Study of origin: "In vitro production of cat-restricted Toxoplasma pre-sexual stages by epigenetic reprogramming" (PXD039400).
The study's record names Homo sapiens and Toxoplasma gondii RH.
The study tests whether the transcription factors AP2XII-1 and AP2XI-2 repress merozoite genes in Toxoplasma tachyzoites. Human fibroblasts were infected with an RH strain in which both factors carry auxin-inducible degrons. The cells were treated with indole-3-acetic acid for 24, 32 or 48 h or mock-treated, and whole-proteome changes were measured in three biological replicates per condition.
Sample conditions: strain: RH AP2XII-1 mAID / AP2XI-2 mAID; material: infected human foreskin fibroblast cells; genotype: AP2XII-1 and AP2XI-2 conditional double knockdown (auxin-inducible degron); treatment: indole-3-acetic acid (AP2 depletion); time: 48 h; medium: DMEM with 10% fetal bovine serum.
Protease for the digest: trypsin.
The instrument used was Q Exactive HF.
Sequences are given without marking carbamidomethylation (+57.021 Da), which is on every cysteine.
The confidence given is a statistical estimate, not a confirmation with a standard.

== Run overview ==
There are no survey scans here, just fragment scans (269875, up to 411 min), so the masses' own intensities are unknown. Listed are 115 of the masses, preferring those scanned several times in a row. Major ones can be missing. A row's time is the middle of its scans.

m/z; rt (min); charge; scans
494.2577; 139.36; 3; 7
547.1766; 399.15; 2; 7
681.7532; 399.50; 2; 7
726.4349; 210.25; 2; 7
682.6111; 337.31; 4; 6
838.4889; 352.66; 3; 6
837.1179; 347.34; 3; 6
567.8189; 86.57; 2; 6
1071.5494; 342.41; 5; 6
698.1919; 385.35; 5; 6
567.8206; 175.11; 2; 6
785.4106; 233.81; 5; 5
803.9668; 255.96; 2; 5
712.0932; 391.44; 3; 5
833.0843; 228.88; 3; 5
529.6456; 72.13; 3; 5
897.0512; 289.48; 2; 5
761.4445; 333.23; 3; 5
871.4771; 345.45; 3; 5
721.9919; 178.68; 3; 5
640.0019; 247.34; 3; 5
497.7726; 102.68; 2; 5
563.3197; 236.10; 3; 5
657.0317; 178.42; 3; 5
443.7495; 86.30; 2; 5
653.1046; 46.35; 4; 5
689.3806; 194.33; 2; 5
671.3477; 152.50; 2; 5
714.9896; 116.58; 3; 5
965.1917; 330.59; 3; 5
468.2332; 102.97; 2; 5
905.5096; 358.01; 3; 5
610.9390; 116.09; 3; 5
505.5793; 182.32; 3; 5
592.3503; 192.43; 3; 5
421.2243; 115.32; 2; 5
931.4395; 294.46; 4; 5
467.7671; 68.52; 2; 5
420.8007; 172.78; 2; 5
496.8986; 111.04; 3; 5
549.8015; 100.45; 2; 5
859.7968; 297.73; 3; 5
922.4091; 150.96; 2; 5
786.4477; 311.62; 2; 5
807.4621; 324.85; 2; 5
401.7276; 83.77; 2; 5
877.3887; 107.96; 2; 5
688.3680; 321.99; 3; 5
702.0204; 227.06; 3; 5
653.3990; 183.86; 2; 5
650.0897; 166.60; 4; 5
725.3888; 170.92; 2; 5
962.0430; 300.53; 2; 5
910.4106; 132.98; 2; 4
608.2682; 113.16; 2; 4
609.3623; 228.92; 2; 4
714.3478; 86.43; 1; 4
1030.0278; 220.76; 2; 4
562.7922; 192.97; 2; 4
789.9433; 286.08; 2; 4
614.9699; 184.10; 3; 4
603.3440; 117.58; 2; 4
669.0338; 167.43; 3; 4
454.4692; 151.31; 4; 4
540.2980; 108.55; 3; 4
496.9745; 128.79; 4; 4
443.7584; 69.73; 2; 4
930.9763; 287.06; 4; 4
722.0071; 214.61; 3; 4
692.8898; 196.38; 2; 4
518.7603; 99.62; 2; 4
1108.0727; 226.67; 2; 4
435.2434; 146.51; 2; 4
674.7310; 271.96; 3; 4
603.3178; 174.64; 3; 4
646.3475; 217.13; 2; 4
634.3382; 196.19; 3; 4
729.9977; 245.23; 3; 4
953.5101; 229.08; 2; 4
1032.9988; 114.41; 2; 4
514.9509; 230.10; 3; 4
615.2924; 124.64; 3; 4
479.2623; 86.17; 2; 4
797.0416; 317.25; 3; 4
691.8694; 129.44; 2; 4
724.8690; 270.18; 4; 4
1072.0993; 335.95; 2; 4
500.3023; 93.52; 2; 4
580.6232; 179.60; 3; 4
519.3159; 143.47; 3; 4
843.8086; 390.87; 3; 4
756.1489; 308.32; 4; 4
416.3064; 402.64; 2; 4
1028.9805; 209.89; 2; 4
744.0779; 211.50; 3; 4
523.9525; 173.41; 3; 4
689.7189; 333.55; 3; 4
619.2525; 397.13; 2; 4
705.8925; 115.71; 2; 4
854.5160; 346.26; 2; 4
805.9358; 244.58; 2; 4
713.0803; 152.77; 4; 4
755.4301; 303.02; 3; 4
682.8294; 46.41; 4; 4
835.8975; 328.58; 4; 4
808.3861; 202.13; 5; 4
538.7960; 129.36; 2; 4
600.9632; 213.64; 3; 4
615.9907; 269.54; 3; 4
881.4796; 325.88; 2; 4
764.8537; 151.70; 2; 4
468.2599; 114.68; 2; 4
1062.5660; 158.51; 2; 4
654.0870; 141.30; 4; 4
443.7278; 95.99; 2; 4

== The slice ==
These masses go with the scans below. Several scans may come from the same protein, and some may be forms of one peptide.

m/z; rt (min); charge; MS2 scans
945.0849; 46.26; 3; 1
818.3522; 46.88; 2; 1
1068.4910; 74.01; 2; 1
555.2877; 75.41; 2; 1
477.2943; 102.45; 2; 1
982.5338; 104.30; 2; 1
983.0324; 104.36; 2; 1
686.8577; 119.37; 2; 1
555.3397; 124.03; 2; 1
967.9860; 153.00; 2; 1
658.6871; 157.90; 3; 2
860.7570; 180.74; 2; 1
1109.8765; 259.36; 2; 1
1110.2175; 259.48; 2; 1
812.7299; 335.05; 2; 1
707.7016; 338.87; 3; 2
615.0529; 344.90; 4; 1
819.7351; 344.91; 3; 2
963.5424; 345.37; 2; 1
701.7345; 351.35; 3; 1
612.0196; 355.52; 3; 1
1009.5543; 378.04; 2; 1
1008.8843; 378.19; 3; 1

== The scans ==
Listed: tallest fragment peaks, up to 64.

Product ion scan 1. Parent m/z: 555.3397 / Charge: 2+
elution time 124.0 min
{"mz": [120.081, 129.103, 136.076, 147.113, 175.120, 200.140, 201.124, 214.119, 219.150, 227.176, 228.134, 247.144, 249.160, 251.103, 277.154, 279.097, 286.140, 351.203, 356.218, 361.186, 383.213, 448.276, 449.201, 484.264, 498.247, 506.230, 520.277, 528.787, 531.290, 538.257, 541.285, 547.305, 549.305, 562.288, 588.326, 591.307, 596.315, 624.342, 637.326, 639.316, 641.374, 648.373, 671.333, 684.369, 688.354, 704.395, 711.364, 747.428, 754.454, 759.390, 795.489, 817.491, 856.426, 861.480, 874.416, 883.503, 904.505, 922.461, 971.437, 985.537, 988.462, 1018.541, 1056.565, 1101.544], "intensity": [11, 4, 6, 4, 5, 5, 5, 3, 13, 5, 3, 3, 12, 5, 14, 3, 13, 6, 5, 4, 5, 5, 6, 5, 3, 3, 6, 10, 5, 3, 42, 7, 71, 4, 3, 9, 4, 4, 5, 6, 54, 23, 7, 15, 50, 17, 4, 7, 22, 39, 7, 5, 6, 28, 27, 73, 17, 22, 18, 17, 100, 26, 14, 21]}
Peak labels:
m/z 883.503: y7
m/z 641.374: y5
m/z 754.454: y6
m/z 356.218: b3
m/z 227.176: b2
m/z 175.120: y1
m/z 624.342: y5-NH3
Best candidate: LLELPQQLR
Assignment confidence: almost certain, 99%
Protein: PLU-1 family protein (TGRH88_004610, A0A7J6KE32, Toxoplasma gondii)
Probably co-isolated: LGDIYINDAFGTAHR (3+), giving b3 286.140, y3 383.213, y4 484.264, y5 541.285, b5 562.288, y6 688.354, y7 759.390, y8 874.416, y9 988.462, y10 1101.544

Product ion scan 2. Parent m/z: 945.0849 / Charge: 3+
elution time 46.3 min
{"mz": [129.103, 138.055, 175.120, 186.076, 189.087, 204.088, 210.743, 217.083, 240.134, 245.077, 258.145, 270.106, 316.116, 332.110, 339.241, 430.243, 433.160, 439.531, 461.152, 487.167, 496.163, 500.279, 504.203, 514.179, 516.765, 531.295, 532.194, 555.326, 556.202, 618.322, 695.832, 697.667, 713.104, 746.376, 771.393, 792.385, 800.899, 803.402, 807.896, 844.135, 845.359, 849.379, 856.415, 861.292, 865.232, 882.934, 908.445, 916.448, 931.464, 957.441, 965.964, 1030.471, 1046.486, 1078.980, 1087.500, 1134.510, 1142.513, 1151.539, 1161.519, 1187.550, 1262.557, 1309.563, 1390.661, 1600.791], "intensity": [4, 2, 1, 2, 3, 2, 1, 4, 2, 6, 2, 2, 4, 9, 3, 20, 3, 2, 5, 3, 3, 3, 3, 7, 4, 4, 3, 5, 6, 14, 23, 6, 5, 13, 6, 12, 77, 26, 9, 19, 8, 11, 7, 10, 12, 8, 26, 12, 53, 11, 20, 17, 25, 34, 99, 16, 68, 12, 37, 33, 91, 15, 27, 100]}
Peak labels:
m/z 1600.791: y15
m/z 1087.500: y20²⁺
m/z 1262.557: y12
m/z 800.899: y15²⁺
m/z 1142.513: y21-H2O²⁺
m/z 931.464: y9
m/z 1161.519: y11
m/z 1078.980: y20-NH3²⁺
m/z 1390.661: y13
m/z 908.445: y17²⁺
m/z 803.402: y8
m/z 1046.486: y10
m/z 695.832: y13²⁺
m/z 430.243: y4
m/z 965.964: y18²⁺
m/z 1030.471: y19²⁺
m/z 618.322: y6
m/z 746.376: y7
m/z 1151.539: y21²⁺
m/z 792.385: y15-NH3²⁺
m/z 957.441: y18-NH3²⁺
m/z 332.110: b3
m/z 856.415: y16-NH3²⁺
m/z 514.179: b5-H2O
m/z 245.077: internal-ED
m/z 461.152: b4
m/z 531.295: y5
m/z 316.116: internal-DEA
m/z 217.083: b2
m/z 339.241: internal-PLK
m/z 532.194: b5
m/z 189.087: a2
m/z 433.160: a4
m/z 175.120: y1
Best candidate: SEDEAQNEDSQPLKTDDQGQSTPASR
Assignment confidence: almost certain, 99%
Protein: PLU-1 family protein (TGRH88_004610, A0A7J6KE32, Toxoplasma gondii)

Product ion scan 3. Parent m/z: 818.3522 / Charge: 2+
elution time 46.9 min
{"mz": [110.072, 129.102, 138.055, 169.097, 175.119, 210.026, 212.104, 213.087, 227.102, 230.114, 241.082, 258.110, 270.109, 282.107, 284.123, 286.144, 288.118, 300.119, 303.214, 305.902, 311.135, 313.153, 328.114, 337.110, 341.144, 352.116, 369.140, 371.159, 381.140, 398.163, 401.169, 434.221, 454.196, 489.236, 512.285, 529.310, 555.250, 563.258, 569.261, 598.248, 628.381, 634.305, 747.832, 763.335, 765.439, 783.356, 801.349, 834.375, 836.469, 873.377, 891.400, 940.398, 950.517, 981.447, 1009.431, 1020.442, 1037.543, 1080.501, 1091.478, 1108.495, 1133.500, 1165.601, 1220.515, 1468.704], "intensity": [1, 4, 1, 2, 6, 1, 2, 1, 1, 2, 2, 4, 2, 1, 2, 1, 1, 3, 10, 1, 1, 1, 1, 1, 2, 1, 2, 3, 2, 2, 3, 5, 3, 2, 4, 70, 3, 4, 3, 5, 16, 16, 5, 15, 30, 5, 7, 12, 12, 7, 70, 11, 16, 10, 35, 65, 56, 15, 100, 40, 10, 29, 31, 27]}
Peak labels:
m/z 1091.478: y10
m/z 891.400: y8
m/z 1020.442: y9
m/z 1220.515: y11
m/z 634.305: y5
m/z 763.335: y6
m/z 834.375: y7
m/z 873.377: y8-H2O
m/z 175.119: y1
m/z 434.221: y3
m/z 598.248: b6-H2O
m/z 563.258: y4
m/z 258.110: internal-EQ
m/z 401.169: internal-AEAE
m/z 270.109: b3-H2O
m/z 230.114: internal-EQ-CO
m/z 398.163: b4-H2O
m/z 288.118: b3
Best candidate: GTEQEAEGAEAECVR
Assignment confidence: almost certain, 99%
Protein: PLU-1 family protein (TGRH88_004610, A0A7J6KE32, Toxoplasma gondii)

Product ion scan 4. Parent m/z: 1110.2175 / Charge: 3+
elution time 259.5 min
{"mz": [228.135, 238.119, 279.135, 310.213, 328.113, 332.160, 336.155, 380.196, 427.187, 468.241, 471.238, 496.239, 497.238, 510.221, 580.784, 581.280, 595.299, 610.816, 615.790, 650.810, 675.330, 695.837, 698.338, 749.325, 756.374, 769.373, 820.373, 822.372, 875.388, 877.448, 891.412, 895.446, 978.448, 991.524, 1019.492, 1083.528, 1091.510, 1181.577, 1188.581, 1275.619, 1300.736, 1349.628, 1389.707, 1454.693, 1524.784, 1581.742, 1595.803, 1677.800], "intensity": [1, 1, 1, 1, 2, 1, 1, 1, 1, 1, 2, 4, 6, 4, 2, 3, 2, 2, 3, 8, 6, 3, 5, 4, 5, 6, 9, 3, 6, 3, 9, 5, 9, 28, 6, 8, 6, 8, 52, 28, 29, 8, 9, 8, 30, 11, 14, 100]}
Peak labels:
m/z 1677.800: y17
m/z 1188.581: y12
m/z 1275.619: y13
m/z 820.373: y8
m/z 978.448: y10
m/z 891.412: y9
m/z 650.810: b14-H2O²⁺
m/z 497.238: internal-PGNLD
m/z 1091.510: y11
m/z 749.325: y7
m/z 496.239: b5
m/z 877.448: b9
m/z 615.790: b13-NH3²⁺
m/z 580.784: b12²⁺
m/z 468.241: a5
m/z 332.160: internal-PSF
m/z 228.135: internal-NL
Best candidate: AVHGMPGNLDPASAAFLPSFASPLSAATGACQGR at M+2
Assignment confidence: highly likely, 85%
Protein: PLU-1 family protein (TGRH88_004610, A0A7J6KE32, Toxoplasma gondii)

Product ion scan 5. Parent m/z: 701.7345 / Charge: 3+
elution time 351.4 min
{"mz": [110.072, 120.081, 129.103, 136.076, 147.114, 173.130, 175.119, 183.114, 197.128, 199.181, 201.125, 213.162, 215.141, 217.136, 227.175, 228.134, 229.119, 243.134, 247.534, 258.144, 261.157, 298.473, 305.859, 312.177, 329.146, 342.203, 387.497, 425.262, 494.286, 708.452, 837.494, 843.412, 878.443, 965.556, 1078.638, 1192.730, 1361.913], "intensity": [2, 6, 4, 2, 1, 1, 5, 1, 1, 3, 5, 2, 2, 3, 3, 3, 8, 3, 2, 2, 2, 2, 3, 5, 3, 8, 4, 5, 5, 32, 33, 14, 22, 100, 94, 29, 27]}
Peak labels:
m/z 965.556: y8
m/z 1078.638: y9
m/z 837.494: y7
m/z 708.452: y6
m/z 342.203: b3
m/z 229.119: b2
m/z 312.177: y2
m/z 425.262: y3
m/z 175.119: y1
m/z 201.125: a2
m/z 243.134: internal-LE
m/z 329.146: internal-AEQ
m/z 199.181: internal-IL-CO
m/z 227.175: internal-IL
m/z 110.072: imm(H)
m/z 215.141: internal-LE-CO
Best candidate: LDILEAEQLLQEGLLLHR
Assignment confidence: almost certain, 99%
Protein: PLU-1 family protein (TGRH88_004610, A0A7J6KE32, Toxoplasma gondii)

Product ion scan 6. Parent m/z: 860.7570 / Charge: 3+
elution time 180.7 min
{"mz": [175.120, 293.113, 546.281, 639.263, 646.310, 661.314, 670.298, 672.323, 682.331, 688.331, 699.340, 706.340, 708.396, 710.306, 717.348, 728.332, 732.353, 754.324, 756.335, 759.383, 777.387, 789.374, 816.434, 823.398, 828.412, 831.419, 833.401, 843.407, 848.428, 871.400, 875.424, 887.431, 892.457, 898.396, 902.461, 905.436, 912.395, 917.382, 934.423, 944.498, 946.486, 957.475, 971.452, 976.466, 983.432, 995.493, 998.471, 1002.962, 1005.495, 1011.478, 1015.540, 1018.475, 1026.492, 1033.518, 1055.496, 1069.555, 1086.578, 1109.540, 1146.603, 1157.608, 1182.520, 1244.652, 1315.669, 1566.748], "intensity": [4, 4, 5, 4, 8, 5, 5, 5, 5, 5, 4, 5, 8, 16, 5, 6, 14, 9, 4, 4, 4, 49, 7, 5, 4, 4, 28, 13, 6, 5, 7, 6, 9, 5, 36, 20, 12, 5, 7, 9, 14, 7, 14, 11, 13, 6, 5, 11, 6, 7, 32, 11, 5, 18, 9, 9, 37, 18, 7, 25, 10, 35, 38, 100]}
Peak labels:
m/z 1566.748: y13
m/z 833.401: y7
m/z 1109.540: y9
m/z 732.353: y6
m/z 946.486: y8
m/z 670.298: y11-NH3²⁺
m/z 175.120: y1
Best candidate: DSPGTAVADAKPLSCYLTLEDAER at M+1
Assignment confidence: highly likely, 90%
Protein: PLU-1 family protein (TGRH88_004610, A0A7J6KE32, Toxoplasma gondii)

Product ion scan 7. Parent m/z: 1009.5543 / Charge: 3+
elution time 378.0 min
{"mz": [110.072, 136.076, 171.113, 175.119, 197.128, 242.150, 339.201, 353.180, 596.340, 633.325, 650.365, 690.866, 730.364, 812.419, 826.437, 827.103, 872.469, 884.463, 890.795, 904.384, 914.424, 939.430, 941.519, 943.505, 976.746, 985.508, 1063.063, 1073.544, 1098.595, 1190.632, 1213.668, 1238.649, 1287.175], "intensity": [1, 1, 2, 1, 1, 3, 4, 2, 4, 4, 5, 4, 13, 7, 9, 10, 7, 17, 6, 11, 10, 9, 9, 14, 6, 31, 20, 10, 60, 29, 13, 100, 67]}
Peak labels:
m/z 1238.649: y22²⁺
m/z 1287.175: y23²⁺
m/z 1098.595: y9
m/z 985.508: y8
m/z 884.463: y7
m/z 650.365: y5
m/z 339.201: internal-GALP
m/z 242.150: b3
m/z 171.113: b2
m/z 353.180: internal-PPSA
m/z 110.072: imm(H)
m/z 136.076: imm(Y)
m/z 175.119: y1
Best candidate: LGALPPPPSAPSPIYAFHLLTAYALQYR at M+2
Assignment confidence: highly likely, 90%
Protein: PLU-1 family protein (TGRH88_004610, A0A7J6KE32, Toxoplasma gondii)

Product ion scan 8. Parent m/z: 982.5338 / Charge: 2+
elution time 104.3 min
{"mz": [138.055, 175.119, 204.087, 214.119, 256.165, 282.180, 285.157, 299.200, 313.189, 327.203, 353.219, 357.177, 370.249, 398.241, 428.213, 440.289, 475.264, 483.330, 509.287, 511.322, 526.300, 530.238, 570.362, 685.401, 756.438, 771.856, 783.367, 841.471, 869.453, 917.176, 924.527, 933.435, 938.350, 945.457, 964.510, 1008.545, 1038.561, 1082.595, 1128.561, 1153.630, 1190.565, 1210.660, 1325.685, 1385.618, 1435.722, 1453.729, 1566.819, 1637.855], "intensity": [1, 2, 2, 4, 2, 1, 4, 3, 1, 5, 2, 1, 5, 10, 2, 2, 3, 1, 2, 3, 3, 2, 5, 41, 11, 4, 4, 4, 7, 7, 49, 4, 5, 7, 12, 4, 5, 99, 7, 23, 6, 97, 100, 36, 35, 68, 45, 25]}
Peak labels:
m/z 1325.685: y15
m/z 1082.595: y12
m/z 1210.660: y14
m/z 1453.729: y16
m/z 924.527: y10
m/z 1566.819: y17
m/z 685.401: y7
m/z 1435.722: y16-H2O
m/z 1637.855: y18
m/z 1153.630: y13
m/z 964.510: y11-NH3
m/z 756.438: y8
m/z 398.241: b5
m/z 327.203: b4
m/z 370.249: a5
m/z 214.119: b3
m/z 511.322: b6
m/z 475.264: y5
m/z 256.165: internal-AAI
m/z 175.119: y1
m/z 353.219: internal-AAPL
m/z 428.213: internal-ALQD
m/z 357.177: internal-LQD
m/z 483.330: a6
m/z 282.180: internal-APL
m/z 313.189: internal-ALQ
Best candidate: AAAIALQDGATGPAAPLSAAAR
Assignment confidence: almost certain, 99%
Protein: PLU-1 family protein (TGRH88_004610, A0A7J6KE32, Toxoplasma gondii)

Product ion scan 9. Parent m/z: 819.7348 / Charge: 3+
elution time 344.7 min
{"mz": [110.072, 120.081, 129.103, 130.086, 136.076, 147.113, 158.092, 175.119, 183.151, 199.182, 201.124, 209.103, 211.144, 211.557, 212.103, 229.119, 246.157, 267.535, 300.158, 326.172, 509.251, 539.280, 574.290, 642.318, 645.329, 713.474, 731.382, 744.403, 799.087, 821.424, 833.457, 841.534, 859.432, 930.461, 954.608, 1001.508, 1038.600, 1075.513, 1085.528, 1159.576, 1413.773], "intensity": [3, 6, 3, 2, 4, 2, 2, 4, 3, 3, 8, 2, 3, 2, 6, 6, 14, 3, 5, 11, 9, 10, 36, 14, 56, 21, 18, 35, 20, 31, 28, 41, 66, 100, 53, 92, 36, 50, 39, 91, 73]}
Peak labels:
m/z 930.461: y10
m/z 1001.508: y11
m/z 1159.576: y13
m/z 859.432: y9
m/z 645.329: y7
m/z 1085.528: b12
m/z 574.290: y6
m/z 744.403: y8
m/z 246.157: y2
m/z 642.318: y15-H2O²⁺
m/z 539.280: b6-H2O
m/z 201.124: a2
m/z 229.119: b2
m/z 300.158: b3
m/z 175.119: y1
m/z 158.092: y1-NH3
Best candidate: DLAGTVEAAGEAAAASAAADVAAAADAR
Assignment confidence: highly likely, 90%
Protein: PLU-1 family protein (TGRH88_004610, A0A7J6KE32, Toxoplasma gondii)

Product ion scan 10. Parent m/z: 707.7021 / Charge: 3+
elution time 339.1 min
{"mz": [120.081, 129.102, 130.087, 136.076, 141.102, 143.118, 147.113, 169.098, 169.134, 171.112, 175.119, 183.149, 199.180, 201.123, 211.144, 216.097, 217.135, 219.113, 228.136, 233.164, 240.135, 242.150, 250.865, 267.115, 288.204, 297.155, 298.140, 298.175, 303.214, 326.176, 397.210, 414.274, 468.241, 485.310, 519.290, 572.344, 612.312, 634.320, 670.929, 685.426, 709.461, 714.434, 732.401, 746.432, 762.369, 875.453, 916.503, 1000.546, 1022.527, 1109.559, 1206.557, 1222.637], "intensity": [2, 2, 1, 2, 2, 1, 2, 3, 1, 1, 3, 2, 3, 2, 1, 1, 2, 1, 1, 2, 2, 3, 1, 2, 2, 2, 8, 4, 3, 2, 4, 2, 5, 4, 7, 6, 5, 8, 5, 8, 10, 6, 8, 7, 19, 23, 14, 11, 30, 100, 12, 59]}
Peak labels:
m/z 1109.559: y9
m/z 1222.637: y10
m/z 1022.527: y8
m/z 875.453: y7
m/z 762.369: y6
m/z 634.320: y5
m/z 298.140: internal-PAE
m/z 519.290: y4
m/z 397.210: internal-PAEV
m/z 303.214: y2
m/z 175.119: y1
m/z 169.098: internal-PA
m/z 242.150: internal-LQ
m/z 120.081: imm(F)
m/z 201.123: internal-SI
m/z 141.102: internal-PA-CO
m/z 143.118: internal-VA-CO
m/z 216.097: internal-AGS
m/z 171.112: internal-VA
m/z 228.136: internal-VAG
Best candidate: SSPAEVAGSILSFLQDSEKR
Assignment confidence: highly likely, 90%
Protein: PLU-1 family protein (TGRH88_004610, A0A7J6KE32, Toxoplasma gondii)

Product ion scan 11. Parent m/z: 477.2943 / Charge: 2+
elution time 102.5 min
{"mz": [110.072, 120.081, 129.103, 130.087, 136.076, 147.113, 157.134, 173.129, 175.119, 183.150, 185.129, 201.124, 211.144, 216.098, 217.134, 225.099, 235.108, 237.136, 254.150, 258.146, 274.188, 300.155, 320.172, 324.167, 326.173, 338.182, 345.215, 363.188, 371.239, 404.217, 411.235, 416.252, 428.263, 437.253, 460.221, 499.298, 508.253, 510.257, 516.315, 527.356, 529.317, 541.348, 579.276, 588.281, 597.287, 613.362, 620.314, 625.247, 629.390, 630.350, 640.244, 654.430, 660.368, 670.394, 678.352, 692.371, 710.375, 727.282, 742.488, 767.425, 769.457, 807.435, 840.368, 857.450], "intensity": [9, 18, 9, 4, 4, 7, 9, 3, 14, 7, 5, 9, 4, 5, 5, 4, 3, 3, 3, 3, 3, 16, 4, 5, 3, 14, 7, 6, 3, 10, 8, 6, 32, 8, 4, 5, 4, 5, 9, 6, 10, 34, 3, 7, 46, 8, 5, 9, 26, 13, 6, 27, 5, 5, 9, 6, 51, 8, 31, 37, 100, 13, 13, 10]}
Peak labels:
m/z 769.457: y7
m/z 541.348: y5
m/z 428.263: y4
m/z 654.430: y6
m/z 300.155: b3
m/z 175.119: y1
m/z 157.134: a2
m/z 411.235: y4-NH3
m/z 185.129: b2
m/z 254.150: internal-GPV
m/z 371.239: y3
m/z 274.188: y2
Best candidate: AIDLIGPVR
Assignment confidence: almost certain, 99%
Protein: PLU-1 family protein (TGRH88_004610, A0A7J6KE32, Toxoplasma gondii)

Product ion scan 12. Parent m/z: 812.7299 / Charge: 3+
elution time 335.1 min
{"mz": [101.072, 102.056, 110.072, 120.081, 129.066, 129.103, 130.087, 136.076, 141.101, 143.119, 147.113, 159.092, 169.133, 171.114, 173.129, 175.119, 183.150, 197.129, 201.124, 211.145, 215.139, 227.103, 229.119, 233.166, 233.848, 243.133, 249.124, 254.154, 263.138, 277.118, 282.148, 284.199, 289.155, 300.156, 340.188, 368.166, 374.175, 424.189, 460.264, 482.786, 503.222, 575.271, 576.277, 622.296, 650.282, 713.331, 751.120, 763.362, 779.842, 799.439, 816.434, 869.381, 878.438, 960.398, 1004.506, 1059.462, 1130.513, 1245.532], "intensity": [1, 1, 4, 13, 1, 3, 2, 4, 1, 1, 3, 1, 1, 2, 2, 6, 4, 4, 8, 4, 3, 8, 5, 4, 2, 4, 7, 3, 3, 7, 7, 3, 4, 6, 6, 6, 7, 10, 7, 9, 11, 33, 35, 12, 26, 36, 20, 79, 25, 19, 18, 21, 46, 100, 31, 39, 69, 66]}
Peak labels:
m/z 960.398: y7
m/z 763.362: b6
m/z 1130.513: y9
m/z 1245.532: y10
m/z 1059.462: y8
m/z 713.331: y5
m/z 576.277: y4
m/z 1004.506: b8
m/z 650.282: internal-PEFEF
m/z 120.081: imm(F)
m/z 424.189: internal-FEF
m/z 227.103: internal-PE
m/z 201.124: internal-LD-CO
m/z 277.118: internal-EF
m/z 249.124: internal-EF-CO
m/z 300.156: internal-ALD
m/z 340.188: b3
m/z 229.119: internal-LD
m/z 110.072: imm(H)
m/z 183.150: a2
m/z 211.145: b2
m/z 129.103: y1-H2O
m/z 147.113: y1
m/z 130.087: y1-NH3
m/z 171.114: internal-AV
m/z 102.056: imm(E)
m/z 159.092: imm(W)
m/z 143.119: internal-AV-CO
m/z 101.072: imm(Q)
Best candidate: LPEFEFIQALDAVSCHWNEK at M+3
Assignment confidence: almost certain, 98%
Protein: PLU-1 family protein (TGRH88_004610, A0A7J6KE32, Toxoplasma gondii)

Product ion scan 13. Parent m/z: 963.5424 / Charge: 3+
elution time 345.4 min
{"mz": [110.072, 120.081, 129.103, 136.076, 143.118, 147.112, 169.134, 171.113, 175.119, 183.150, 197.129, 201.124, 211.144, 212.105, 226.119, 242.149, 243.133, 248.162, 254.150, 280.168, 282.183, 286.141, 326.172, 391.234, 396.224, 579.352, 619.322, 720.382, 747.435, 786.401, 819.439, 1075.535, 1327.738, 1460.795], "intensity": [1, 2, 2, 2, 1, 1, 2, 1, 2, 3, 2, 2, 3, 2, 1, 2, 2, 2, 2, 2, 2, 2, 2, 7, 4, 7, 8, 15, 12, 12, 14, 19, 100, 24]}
Peak labels:
m/z 1327.738: y12
m/z 720.382: y6
m/z 819.439: y7
m/z 619.322: y5
m/z 391.234: y3
m/z 579.352: internal-PLSPIA
m/z 396.224: internal-PVAQ
m/z 211.144: internal-LP
m/z 183.150: internal-LP-CO
m/z 286.141: b3
m/z 197.129: internal-VP
m/z 282.183: internal-LPA
m/z 201.124: internal-SL
m/z 120.081: imm(F)
m/z 169.134: internal-VP-CO
m/z 242.149: internal-QL
m/z 129.103: y1-H2O
m/z 147.112: y1
m/z 171.113: b2
m/z 143.118: a2
Best candidate: AVDSAASLPAPLSPIAVPVAQLVTPMPFK at M+1
Assignment confidence: highly likely, 90%
Protein: PLU-1 family protein (TGRH88_004610, A0A7J6KE32, Toxoplasma gondii)

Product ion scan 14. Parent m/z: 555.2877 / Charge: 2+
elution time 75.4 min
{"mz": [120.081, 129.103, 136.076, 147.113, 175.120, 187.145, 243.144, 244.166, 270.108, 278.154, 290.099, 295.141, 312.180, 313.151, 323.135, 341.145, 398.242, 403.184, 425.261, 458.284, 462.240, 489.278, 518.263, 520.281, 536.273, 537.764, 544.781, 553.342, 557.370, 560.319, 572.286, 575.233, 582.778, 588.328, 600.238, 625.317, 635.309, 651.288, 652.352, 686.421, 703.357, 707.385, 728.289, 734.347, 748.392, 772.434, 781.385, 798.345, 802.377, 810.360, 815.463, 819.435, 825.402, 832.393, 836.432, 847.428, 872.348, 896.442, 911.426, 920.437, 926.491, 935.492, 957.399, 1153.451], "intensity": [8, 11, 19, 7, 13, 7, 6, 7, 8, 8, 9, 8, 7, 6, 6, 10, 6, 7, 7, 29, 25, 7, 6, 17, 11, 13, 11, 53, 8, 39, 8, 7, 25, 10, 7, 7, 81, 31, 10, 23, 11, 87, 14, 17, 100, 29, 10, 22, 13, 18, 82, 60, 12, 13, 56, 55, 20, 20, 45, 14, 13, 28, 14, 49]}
Peak labels:
m/z 707.385: y6
m/z 560.319: y5
m/z 935.492: y8
m/z 175.120: y1
m/z 290.099: b3
m/z 120.081: imm(F)
m/z 489.278: y4
m/z 403.184: b4
Best candidate: SSDLFAQVSR
Assignment confidence: highly likely, 85%
Protein: PLU-1 family protein (TGRH88_004610, A0A7J6KE32, Toxoplasma gondii)

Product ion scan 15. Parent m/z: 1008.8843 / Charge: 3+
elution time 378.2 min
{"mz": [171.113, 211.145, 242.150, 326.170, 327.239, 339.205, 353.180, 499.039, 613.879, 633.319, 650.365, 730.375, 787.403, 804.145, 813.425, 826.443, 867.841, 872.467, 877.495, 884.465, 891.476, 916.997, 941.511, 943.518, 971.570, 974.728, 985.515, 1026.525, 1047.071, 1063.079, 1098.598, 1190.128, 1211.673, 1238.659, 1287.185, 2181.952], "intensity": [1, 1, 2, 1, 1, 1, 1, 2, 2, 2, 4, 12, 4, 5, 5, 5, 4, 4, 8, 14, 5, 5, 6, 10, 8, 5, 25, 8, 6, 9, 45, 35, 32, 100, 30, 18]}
Peak labels:
m/z 1238.659: y22²⁺
m/z 1098.598: y9
m/z 1190.128: y21²⁺
m/z 1211.673: y10
m/z 1287.185: y23²⁺
m/z 985.515: y8
m/z 884.465: y7
m/z 813.425: y6
m/z 650.365: y5
m/z 242.150: b3
m/z 339.205: internal-GALP
m/z 353.180: internal-PPSA
m/z 171.113: b2
m/z 211.145: internal-LP
Best candidate: LGALPPPPSAPSPIYAFHLLTAYALQYR
Assignment confidence: highly likely, 90%
Protein: PLU-1 family protein (TGRH88_004610, A0A7J6KE32, Toxoplasma gondii)

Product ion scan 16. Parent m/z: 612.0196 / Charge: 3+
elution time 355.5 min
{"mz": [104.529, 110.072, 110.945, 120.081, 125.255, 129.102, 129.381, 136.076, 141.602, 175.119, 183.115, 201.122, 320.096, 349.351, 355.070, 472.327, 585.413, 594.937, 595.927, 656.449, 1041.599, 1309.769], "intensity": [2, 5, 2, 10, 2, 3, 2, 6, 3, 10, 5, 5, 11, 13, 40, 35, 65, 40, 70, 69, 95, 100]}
Peak labels:
m/z 1041.599: y9
m/z 656.449: y6
m/z 585.413: y5
m/z 472.327: y4
m/z 175.119: y1
m/z 110.072: imm(H)
Best candidate: IGLLQHMEQQALALLR
Assignment confidence: highly likely, 90%
Protein: PLU-1 family protein (TGRH88_004610, A0A7J6KE32, Toxoplasma gondii)

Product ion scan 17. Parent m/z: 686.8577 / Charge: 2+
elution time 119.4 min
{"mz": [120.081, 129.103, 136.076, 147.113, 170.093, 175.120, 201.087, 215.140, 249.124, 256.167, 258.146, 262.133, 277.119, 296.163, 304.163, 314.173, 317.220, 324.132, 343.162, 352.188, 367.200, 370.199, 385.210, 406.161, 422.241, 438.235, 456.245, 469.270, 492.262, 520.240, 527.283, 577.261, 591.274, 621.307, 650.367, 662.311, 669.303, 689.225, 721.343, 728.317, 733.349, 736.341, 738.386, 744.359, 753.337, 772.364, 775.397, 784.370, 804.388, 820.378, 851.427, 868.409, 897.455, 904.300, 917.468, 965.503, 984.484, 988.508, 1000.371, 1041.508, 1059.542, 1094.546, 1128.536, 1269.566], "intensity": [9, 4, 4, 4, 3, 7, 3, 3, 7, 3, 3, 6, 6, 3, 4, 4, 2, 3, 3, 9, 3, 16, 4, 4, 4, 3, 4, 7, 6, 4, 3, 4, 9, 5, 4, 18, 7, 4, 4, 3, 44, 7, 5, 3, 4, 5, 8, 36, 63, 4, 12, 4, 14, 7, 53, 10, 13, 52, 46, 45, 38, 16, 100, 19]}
Peak labels:
m/z 804.388: y8
m/z 917.468: y9
m/z 988.508: y10
m/z 733.349: y7
m/z 1059.542: y11
m/z 662.311: y6
m/z 591.274: y5
m/z 175.120: y1
m/z 456.245: b5
m/z 520.240: y4
m/z 314.173: b3
m/z 385.210: b4
m/z 304.163: y2
m/z 438.235: b5-H2O
m/z 296.163: b3-H2O
m/z 201.087: b2
m/z 367.200: b4-H2O
m/z 256.167: internal-ALA
Best candidate: EALAALAAAASEER
Assignment confidence: almost certain, 99%
Protein: PLU-1 family protein (TGRH88_004610, A0A7J6KE32, Toxoplasma gondii)

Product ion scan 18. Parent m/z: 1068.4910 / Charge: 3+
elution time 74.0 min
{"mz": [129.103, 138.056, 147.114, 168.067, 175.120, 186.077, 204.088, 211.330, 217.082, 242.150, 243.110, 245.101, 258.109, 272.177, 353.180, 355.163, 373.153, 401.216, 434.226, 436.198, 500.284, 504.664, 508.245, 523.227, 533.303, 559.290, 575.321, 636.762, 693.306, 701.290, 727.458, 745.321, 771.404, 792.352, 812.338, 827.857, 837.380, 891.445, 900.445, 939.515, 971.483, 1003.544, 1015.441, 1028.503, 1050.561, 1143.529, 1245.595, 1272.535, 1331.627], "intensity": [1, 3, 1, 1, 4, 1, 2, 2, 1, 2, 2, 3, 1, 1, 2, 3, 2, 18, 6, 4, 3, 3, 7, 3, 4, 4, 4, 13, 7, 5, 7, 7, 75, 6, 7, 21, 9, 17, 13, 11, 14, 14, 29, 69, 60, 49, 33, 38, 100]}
Peak labels:
m/z 771.404: y7
m/z 1028.503: y10
m/z 1143.529: y11
m/z 827.857: b15-H2O²⁺
m/z 401.216: y3
m/z 971.483: y9
m/z 636.762: b11²⁺
m/z 900.445: y8
m/z 693.306: b12²⁺
m/z 175.120: y1
m/z 500.284: y4
m/z 355.163: internal-GAEP
m/z 258.109: internal-QE
m/z 217.082: internal-SE
Best candidate: QGENRGEEDQEISEAVVSTDGAEPSSVPER at M+2
Assignment confidence: highly likely, 90%
Protein: PLU-1 family protein (TGRH88_004610, A0A7J6KE32, Toxoplasma gondii)

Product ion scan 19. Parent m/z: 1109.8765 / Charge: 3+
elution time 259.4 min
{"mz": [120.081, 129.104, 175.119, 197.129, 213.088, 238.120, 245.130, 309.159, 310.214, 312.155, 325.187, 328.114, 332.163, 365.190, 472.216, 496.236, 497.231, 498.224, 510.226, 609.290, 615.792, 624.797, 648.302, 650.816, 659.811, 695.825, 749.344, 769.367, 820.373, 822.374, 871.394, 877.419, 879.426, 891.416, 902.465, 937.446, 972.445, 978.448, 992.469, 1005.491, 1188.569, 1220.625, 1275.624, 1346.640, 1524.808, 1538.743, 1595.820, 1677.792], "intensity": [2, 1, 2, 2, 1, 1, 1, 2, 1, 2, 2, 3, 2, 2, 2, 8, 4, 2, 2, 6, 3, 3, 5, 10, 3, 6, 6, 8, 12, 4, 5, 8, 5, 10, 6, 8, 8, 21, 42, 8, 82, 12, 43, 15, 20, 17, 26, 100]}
Peak labels:
m/z 1677.792: y17
m/z 1188.569: y12
m/z 1275.624: y13
m/z 992.469: b10
m/z 978.448: y10
m/z 1346.640: y14
m/z 820.373: y8
m/z 650.816: b14-H2O²⁺
m/z 891.416: y9
m/z 877.419: b9
m/z 496.236: b5
m/z 749.344: y7
m/z 659.811: b14²⁺
m/z 615.792: b13-NH3²⁺
m/z 332.163: internal-PSF
m/z 365.190: b4
m/z 120.081: imm(F)
m/z 175.119: y1
m/z 213.088: internal-DP
Best candidate: AVHGMPGNLDPASAAFLPSFASPLSAATGACQGR at M+1
Assignment confidence: highly likely, 85%
Protein: PLU-1 family protein (TGRH88_004610, A0A7J6KE32, Toxoplasma gondii)

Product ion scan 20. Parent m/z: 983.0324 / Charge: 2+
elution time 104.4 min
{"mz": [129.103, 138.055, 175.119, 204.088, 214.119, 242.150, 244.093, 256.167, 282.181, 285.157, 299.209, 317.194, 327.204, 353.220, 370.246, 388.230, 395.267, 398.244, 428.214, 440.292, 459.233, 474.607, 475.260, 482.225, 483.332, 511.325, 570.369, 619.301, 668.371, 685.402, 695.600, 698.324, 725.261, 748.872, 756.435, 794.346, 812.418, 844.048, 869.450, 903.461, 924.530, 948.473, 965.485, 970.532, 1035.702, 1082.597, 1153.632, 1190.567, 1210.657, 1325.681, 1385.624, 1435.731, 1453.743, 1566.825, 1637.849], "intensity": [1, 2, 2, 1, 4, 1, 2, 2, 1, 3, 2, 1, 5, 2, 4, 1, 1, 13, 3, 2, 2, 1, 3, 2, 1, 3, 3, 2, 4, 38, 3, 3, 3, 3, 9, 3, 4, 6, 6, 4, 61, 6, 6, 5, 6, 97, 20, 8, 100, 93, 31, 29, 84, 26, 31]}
Peak labels:
m/z 1210.657: y14
m/z 1082.597: y12
m/z 1325.681: y15
m/z 1453.743: y16
m/z 924.530: y10
m/z 685.402: y7
m/z 1637.849: y18
m/z 1435.731: y16-H2O
m/z 1566.825: y17
m/z 1153.632: y13
m/z 398.244: b5
m/z 756.435: y8
m/z 327.204: b4
m/z 668.371: y7-NH3
m/z 370.246: a5
m/z 214.119: b3
m/z 511.325: b6
m/z 475.260: y5
m/z 428.214: internal-ALQD
m/z 353.220: internal-AAPL
m/z 299.209: a4
m/z 256.167: internal-AAI
m/z 175.119: y1
m/z 244.093: internal-QD
m/z 388.230: y4
m/z 317.194: y3
m/z 483.332: a6
m/z 242.150: internal-LQ
m/z 282.181: internal-APL
Best candidate: AAAIALQDGATGPAAPLSAAAR at M+1
Assignment confidence: almost certain, 99%
Protein: PLU-1 family protein (TGRH88_004610, A0A7J6KE32, Toxoplasma gondii)

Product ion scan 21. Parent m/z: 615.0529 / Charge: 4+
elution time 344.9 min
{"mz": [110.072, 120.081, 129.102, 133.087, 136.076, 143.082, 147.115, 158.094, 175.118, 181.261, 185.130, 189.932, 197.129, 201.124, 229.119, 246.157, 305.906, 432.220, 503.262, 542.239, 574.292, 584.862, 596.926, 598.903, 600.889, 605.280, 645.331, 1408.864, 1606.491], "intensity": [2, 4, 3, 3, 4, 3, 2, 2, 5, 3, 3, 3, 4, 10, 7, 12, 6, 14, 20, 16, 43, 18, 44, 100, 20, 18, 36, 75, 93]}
The same neutral mass as scan 9, in a different charge state and at about the same time. The peaks in common include scan 9's b2, y1, y2, y6 and y7.
Peak labels:
m/z 574.292: y6
m/z 645.331: y7
m/z 503.262: y5
m/z 432.220: y4
m/z 246.157: y2
m/z 201.124: a2
m/z 229.119: b2
m/z 175.118: y1
m/z 158.094: y1-NH3
Best candidate: DLAGTVEAAGEAAAASAAADVAAAADAR
Assignment confidence: highly likely, 90%
Protein: PLU-1 family protein (TGRH88_004610, A0A7J6KE32, Toxoplasma gondii)

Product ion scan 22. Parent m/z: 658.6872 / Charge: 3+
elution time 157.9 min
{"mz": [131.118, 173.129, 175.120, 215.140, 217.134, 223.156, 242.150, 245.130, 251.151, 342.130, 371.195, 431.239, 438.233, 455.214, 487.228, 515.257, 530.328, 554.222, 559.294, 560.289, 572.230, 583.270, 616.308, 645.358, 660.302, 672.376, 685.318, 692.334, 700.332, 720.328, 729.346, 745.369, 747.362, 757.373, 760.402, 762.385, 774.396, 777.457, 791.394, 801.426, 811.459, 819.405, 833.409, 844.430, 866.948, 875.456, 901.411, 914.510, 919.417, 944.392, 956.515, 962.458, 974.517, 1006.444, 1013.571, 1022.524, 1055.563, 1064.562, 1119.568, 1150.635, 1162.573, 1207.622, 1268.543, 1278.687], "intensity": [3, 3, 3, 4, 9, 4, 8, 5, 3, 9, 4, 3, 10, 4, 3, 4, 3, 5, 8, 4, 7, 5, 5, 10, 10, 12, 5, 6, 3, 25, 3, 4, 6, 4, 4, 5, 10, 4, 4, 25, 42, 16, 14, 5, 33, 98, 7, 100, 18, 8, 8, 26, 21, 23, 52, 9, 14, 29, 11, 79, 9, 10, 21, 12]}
Peak labels:
m/z 914.510: y7
m/z 1150.635: y9
m/z 1013.571: y8
m/z 866.948: y14²⁺
m/z 720.328: internal-PEDLQH
m/z 801.426: y6
m/z 672.376: y5
m/z 1278.687: y10
m/z 342.130: internal-PED
m/z 242.150: b2
m/z 559.294: y4
m/z 583.270: b5
m/z 455.214: internal-PEDL
m/z 371.195: internal-ELQ
m/z 431.239: y3
m/z 175.120: y1
Best candidate: LQPEDLQHVLELQQQR
Assignment confidence: almost certain, 99%
Protein: PLU-1 family protein (TGRH88_004610, A0A7J6KE32, Toxoplasma gondii)

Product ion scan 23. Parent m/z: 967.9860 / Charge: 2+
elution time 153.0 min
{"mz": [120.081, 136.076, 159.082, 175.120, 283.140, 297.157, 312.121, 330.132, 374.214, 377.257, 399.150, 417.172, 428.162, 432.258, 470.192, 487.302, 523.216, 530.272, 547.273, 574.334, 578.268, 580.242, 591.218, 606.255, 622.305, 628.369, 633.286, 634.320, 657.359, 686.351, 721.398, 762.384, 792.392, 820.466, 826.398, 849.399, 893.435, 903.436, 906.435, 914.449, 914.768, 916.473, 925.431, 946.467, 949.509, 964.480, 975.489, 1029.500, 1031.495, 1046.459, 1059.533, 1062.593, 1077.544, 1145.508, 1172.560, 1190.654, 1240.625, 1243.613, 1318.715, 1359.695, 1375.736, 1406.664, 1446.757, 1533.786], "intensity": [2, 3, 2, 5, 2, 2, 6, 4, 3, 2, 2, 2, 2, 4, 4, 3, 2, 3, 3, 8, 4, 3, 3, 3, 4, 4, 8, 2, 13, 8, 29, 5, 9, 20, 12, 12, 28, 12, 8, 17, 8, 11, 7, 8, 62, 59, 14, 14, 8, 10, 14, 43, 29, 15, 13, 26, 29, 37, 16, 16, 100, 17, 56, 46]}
Peak labels:
m/z 1375.736: y12
m/z 949.509: y8
m/z 1446.757: y13
m/z 1533.786: y14
m/z 1062.593: y9
m/z 721.398: y6
m/z 1190.654: y10
m/z 820.466: y7
m/z 1318.715: y11
m/z 574.334: y5
m/z 312.121: b3-H2O
m/z 175.120: y1
m/z 330.132: b3
m/z 470.192: b5-H2O
m/z 374.214: y3
m/z 487.302: y4
m/z 120.081: imm(F)
Best candidate: EEAASAGQQLEVFSLAQR at M+1
Assignment confidence: almost certain, 99%
Protein: PLU-1 family protein (TGRH88_004610, A0A7J6KE32, Toxoplasma gondii)

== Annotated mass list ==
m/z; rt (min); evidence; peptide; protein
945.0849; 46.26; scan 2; SEDEAQNEDSQPLKTDDQGQSTPASR; PLU-1 family protein (A0A7J6KE32)
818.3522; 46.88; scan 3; GTEQEAEGAEAECVR; PLU-1 family protein (A0A7J6KE32)
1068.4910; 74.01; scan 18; QGENRGEEDQEISEAVVSTDGAEPSSVPER at M+2; PLU-1 family protein (A0A7J6KE32)
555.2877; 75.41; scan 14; SSDLFAQVSR; PLU-1 family protein (A0A7J6KE32)
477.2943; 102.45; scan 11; AIDLIGPVR; PLU-1 family protein (A0A7J6KE32)
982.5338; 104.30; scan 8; AAAIALQDGATGPAAPLSAAAR; PLU-1 family protein (A0A7J6KE32)
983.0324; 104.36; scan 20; AAAIALQDGATGPAAPLSAAAR at M+1; PLU-1 family protein (A0A7J6KE32)
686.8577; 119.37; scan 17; EALAALAAAASEER; PLU-1 family protein (A0A7J6KE32)
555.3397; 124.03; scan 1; LLELPQQLR; PLU-1 family protein (A0A7J6KE32)
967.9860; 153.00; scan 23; EEAASAGQQLEVFSLAQR at M+1; PLU-1 family protein (A0A7J6KE32)
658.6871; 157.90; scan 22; LQPEDLQHVLELQQQR; PLU-1 family protein (A0A7J6KE32)
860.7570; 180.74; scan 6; DSPGTAVADAKPLSCYLTLEDAER at M+1; PLU-1 family protein (A0A7J6KE32)
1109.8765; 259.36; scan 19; AVHGMPGNLDPASAAFLPSFASPLSAATGACQGR at M+1; PLU-1 family protein (A0A7J6KE32)
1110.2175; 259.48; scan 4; AVHGMPGNLDPASAAFLPSFASPLSAATGACQGR at M+2; PLU-1 family protein (A0A7J6KE32)
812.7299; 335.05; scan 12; LPEFEFIQALDAVSCHWNEK at M+3; PLU-1 family protein (A0A7J6KE32)
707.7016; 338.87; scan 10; SSPAEVAGSILSFLQDSEKR; PLU-1 family protein (A0A7J6KE32)
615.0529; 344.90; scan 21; DLAGTVEAAGEAAAASAAADVAAAADAR; PLU-1 family protein (A0A7J6KE32)
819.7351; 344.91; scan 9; DLAGTVEAAGEAAAASAAADVAAAADAR; PLU-1 family protein (A0A7J6KE32)
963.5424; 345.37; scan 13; AVDSAASLPAPLSPIAVPVAQLVTPMPFK at M+1; PLU-1 family protein (A0A7J6KE32)
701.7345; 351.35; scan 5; LDILEAEQLLQEGLLLHR; PLU-1 family protein (A0A7J6KE32)
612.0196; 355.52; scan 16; IGLLQHMEQQALALLR; PLU-1 family protein (A0A7J6KE32)
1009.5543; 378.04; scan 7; LGALPPPPSAPSPIYAFHLLTAYALQYR at M+2; PLU-1 family protein (A0A7J6KE32)
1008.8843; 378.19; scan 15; LGALPPPPSAPSPIYAFHLLTAYALQYR; PLU-1 family protein (A0A7J6KE32)

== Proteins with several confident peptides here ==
- Scans 1, 2, 3, 4, 5, 6, 7, 8, 9, 10, 11, 12, 13, 14, 15, 16, 17, 18, 19, 20, 21, 22 and 23: 19 peptides of PLU-1 family protein (TGRH88_004610, A0A7J6KE32, Toxoplasma gondii). These scans cover residues 114-128, 222-247, 347-375, 549-562, 796-817, 931-948, 1493-1508, 1638-1646, 1702-1711, 1847-1874, 2004-2023, 2114-2129, 2227-2235, 2464-2487, 3136-3155, 3233-3250, 3331-3360, 3730-3757 and 3815-3848 of its 8088 residues.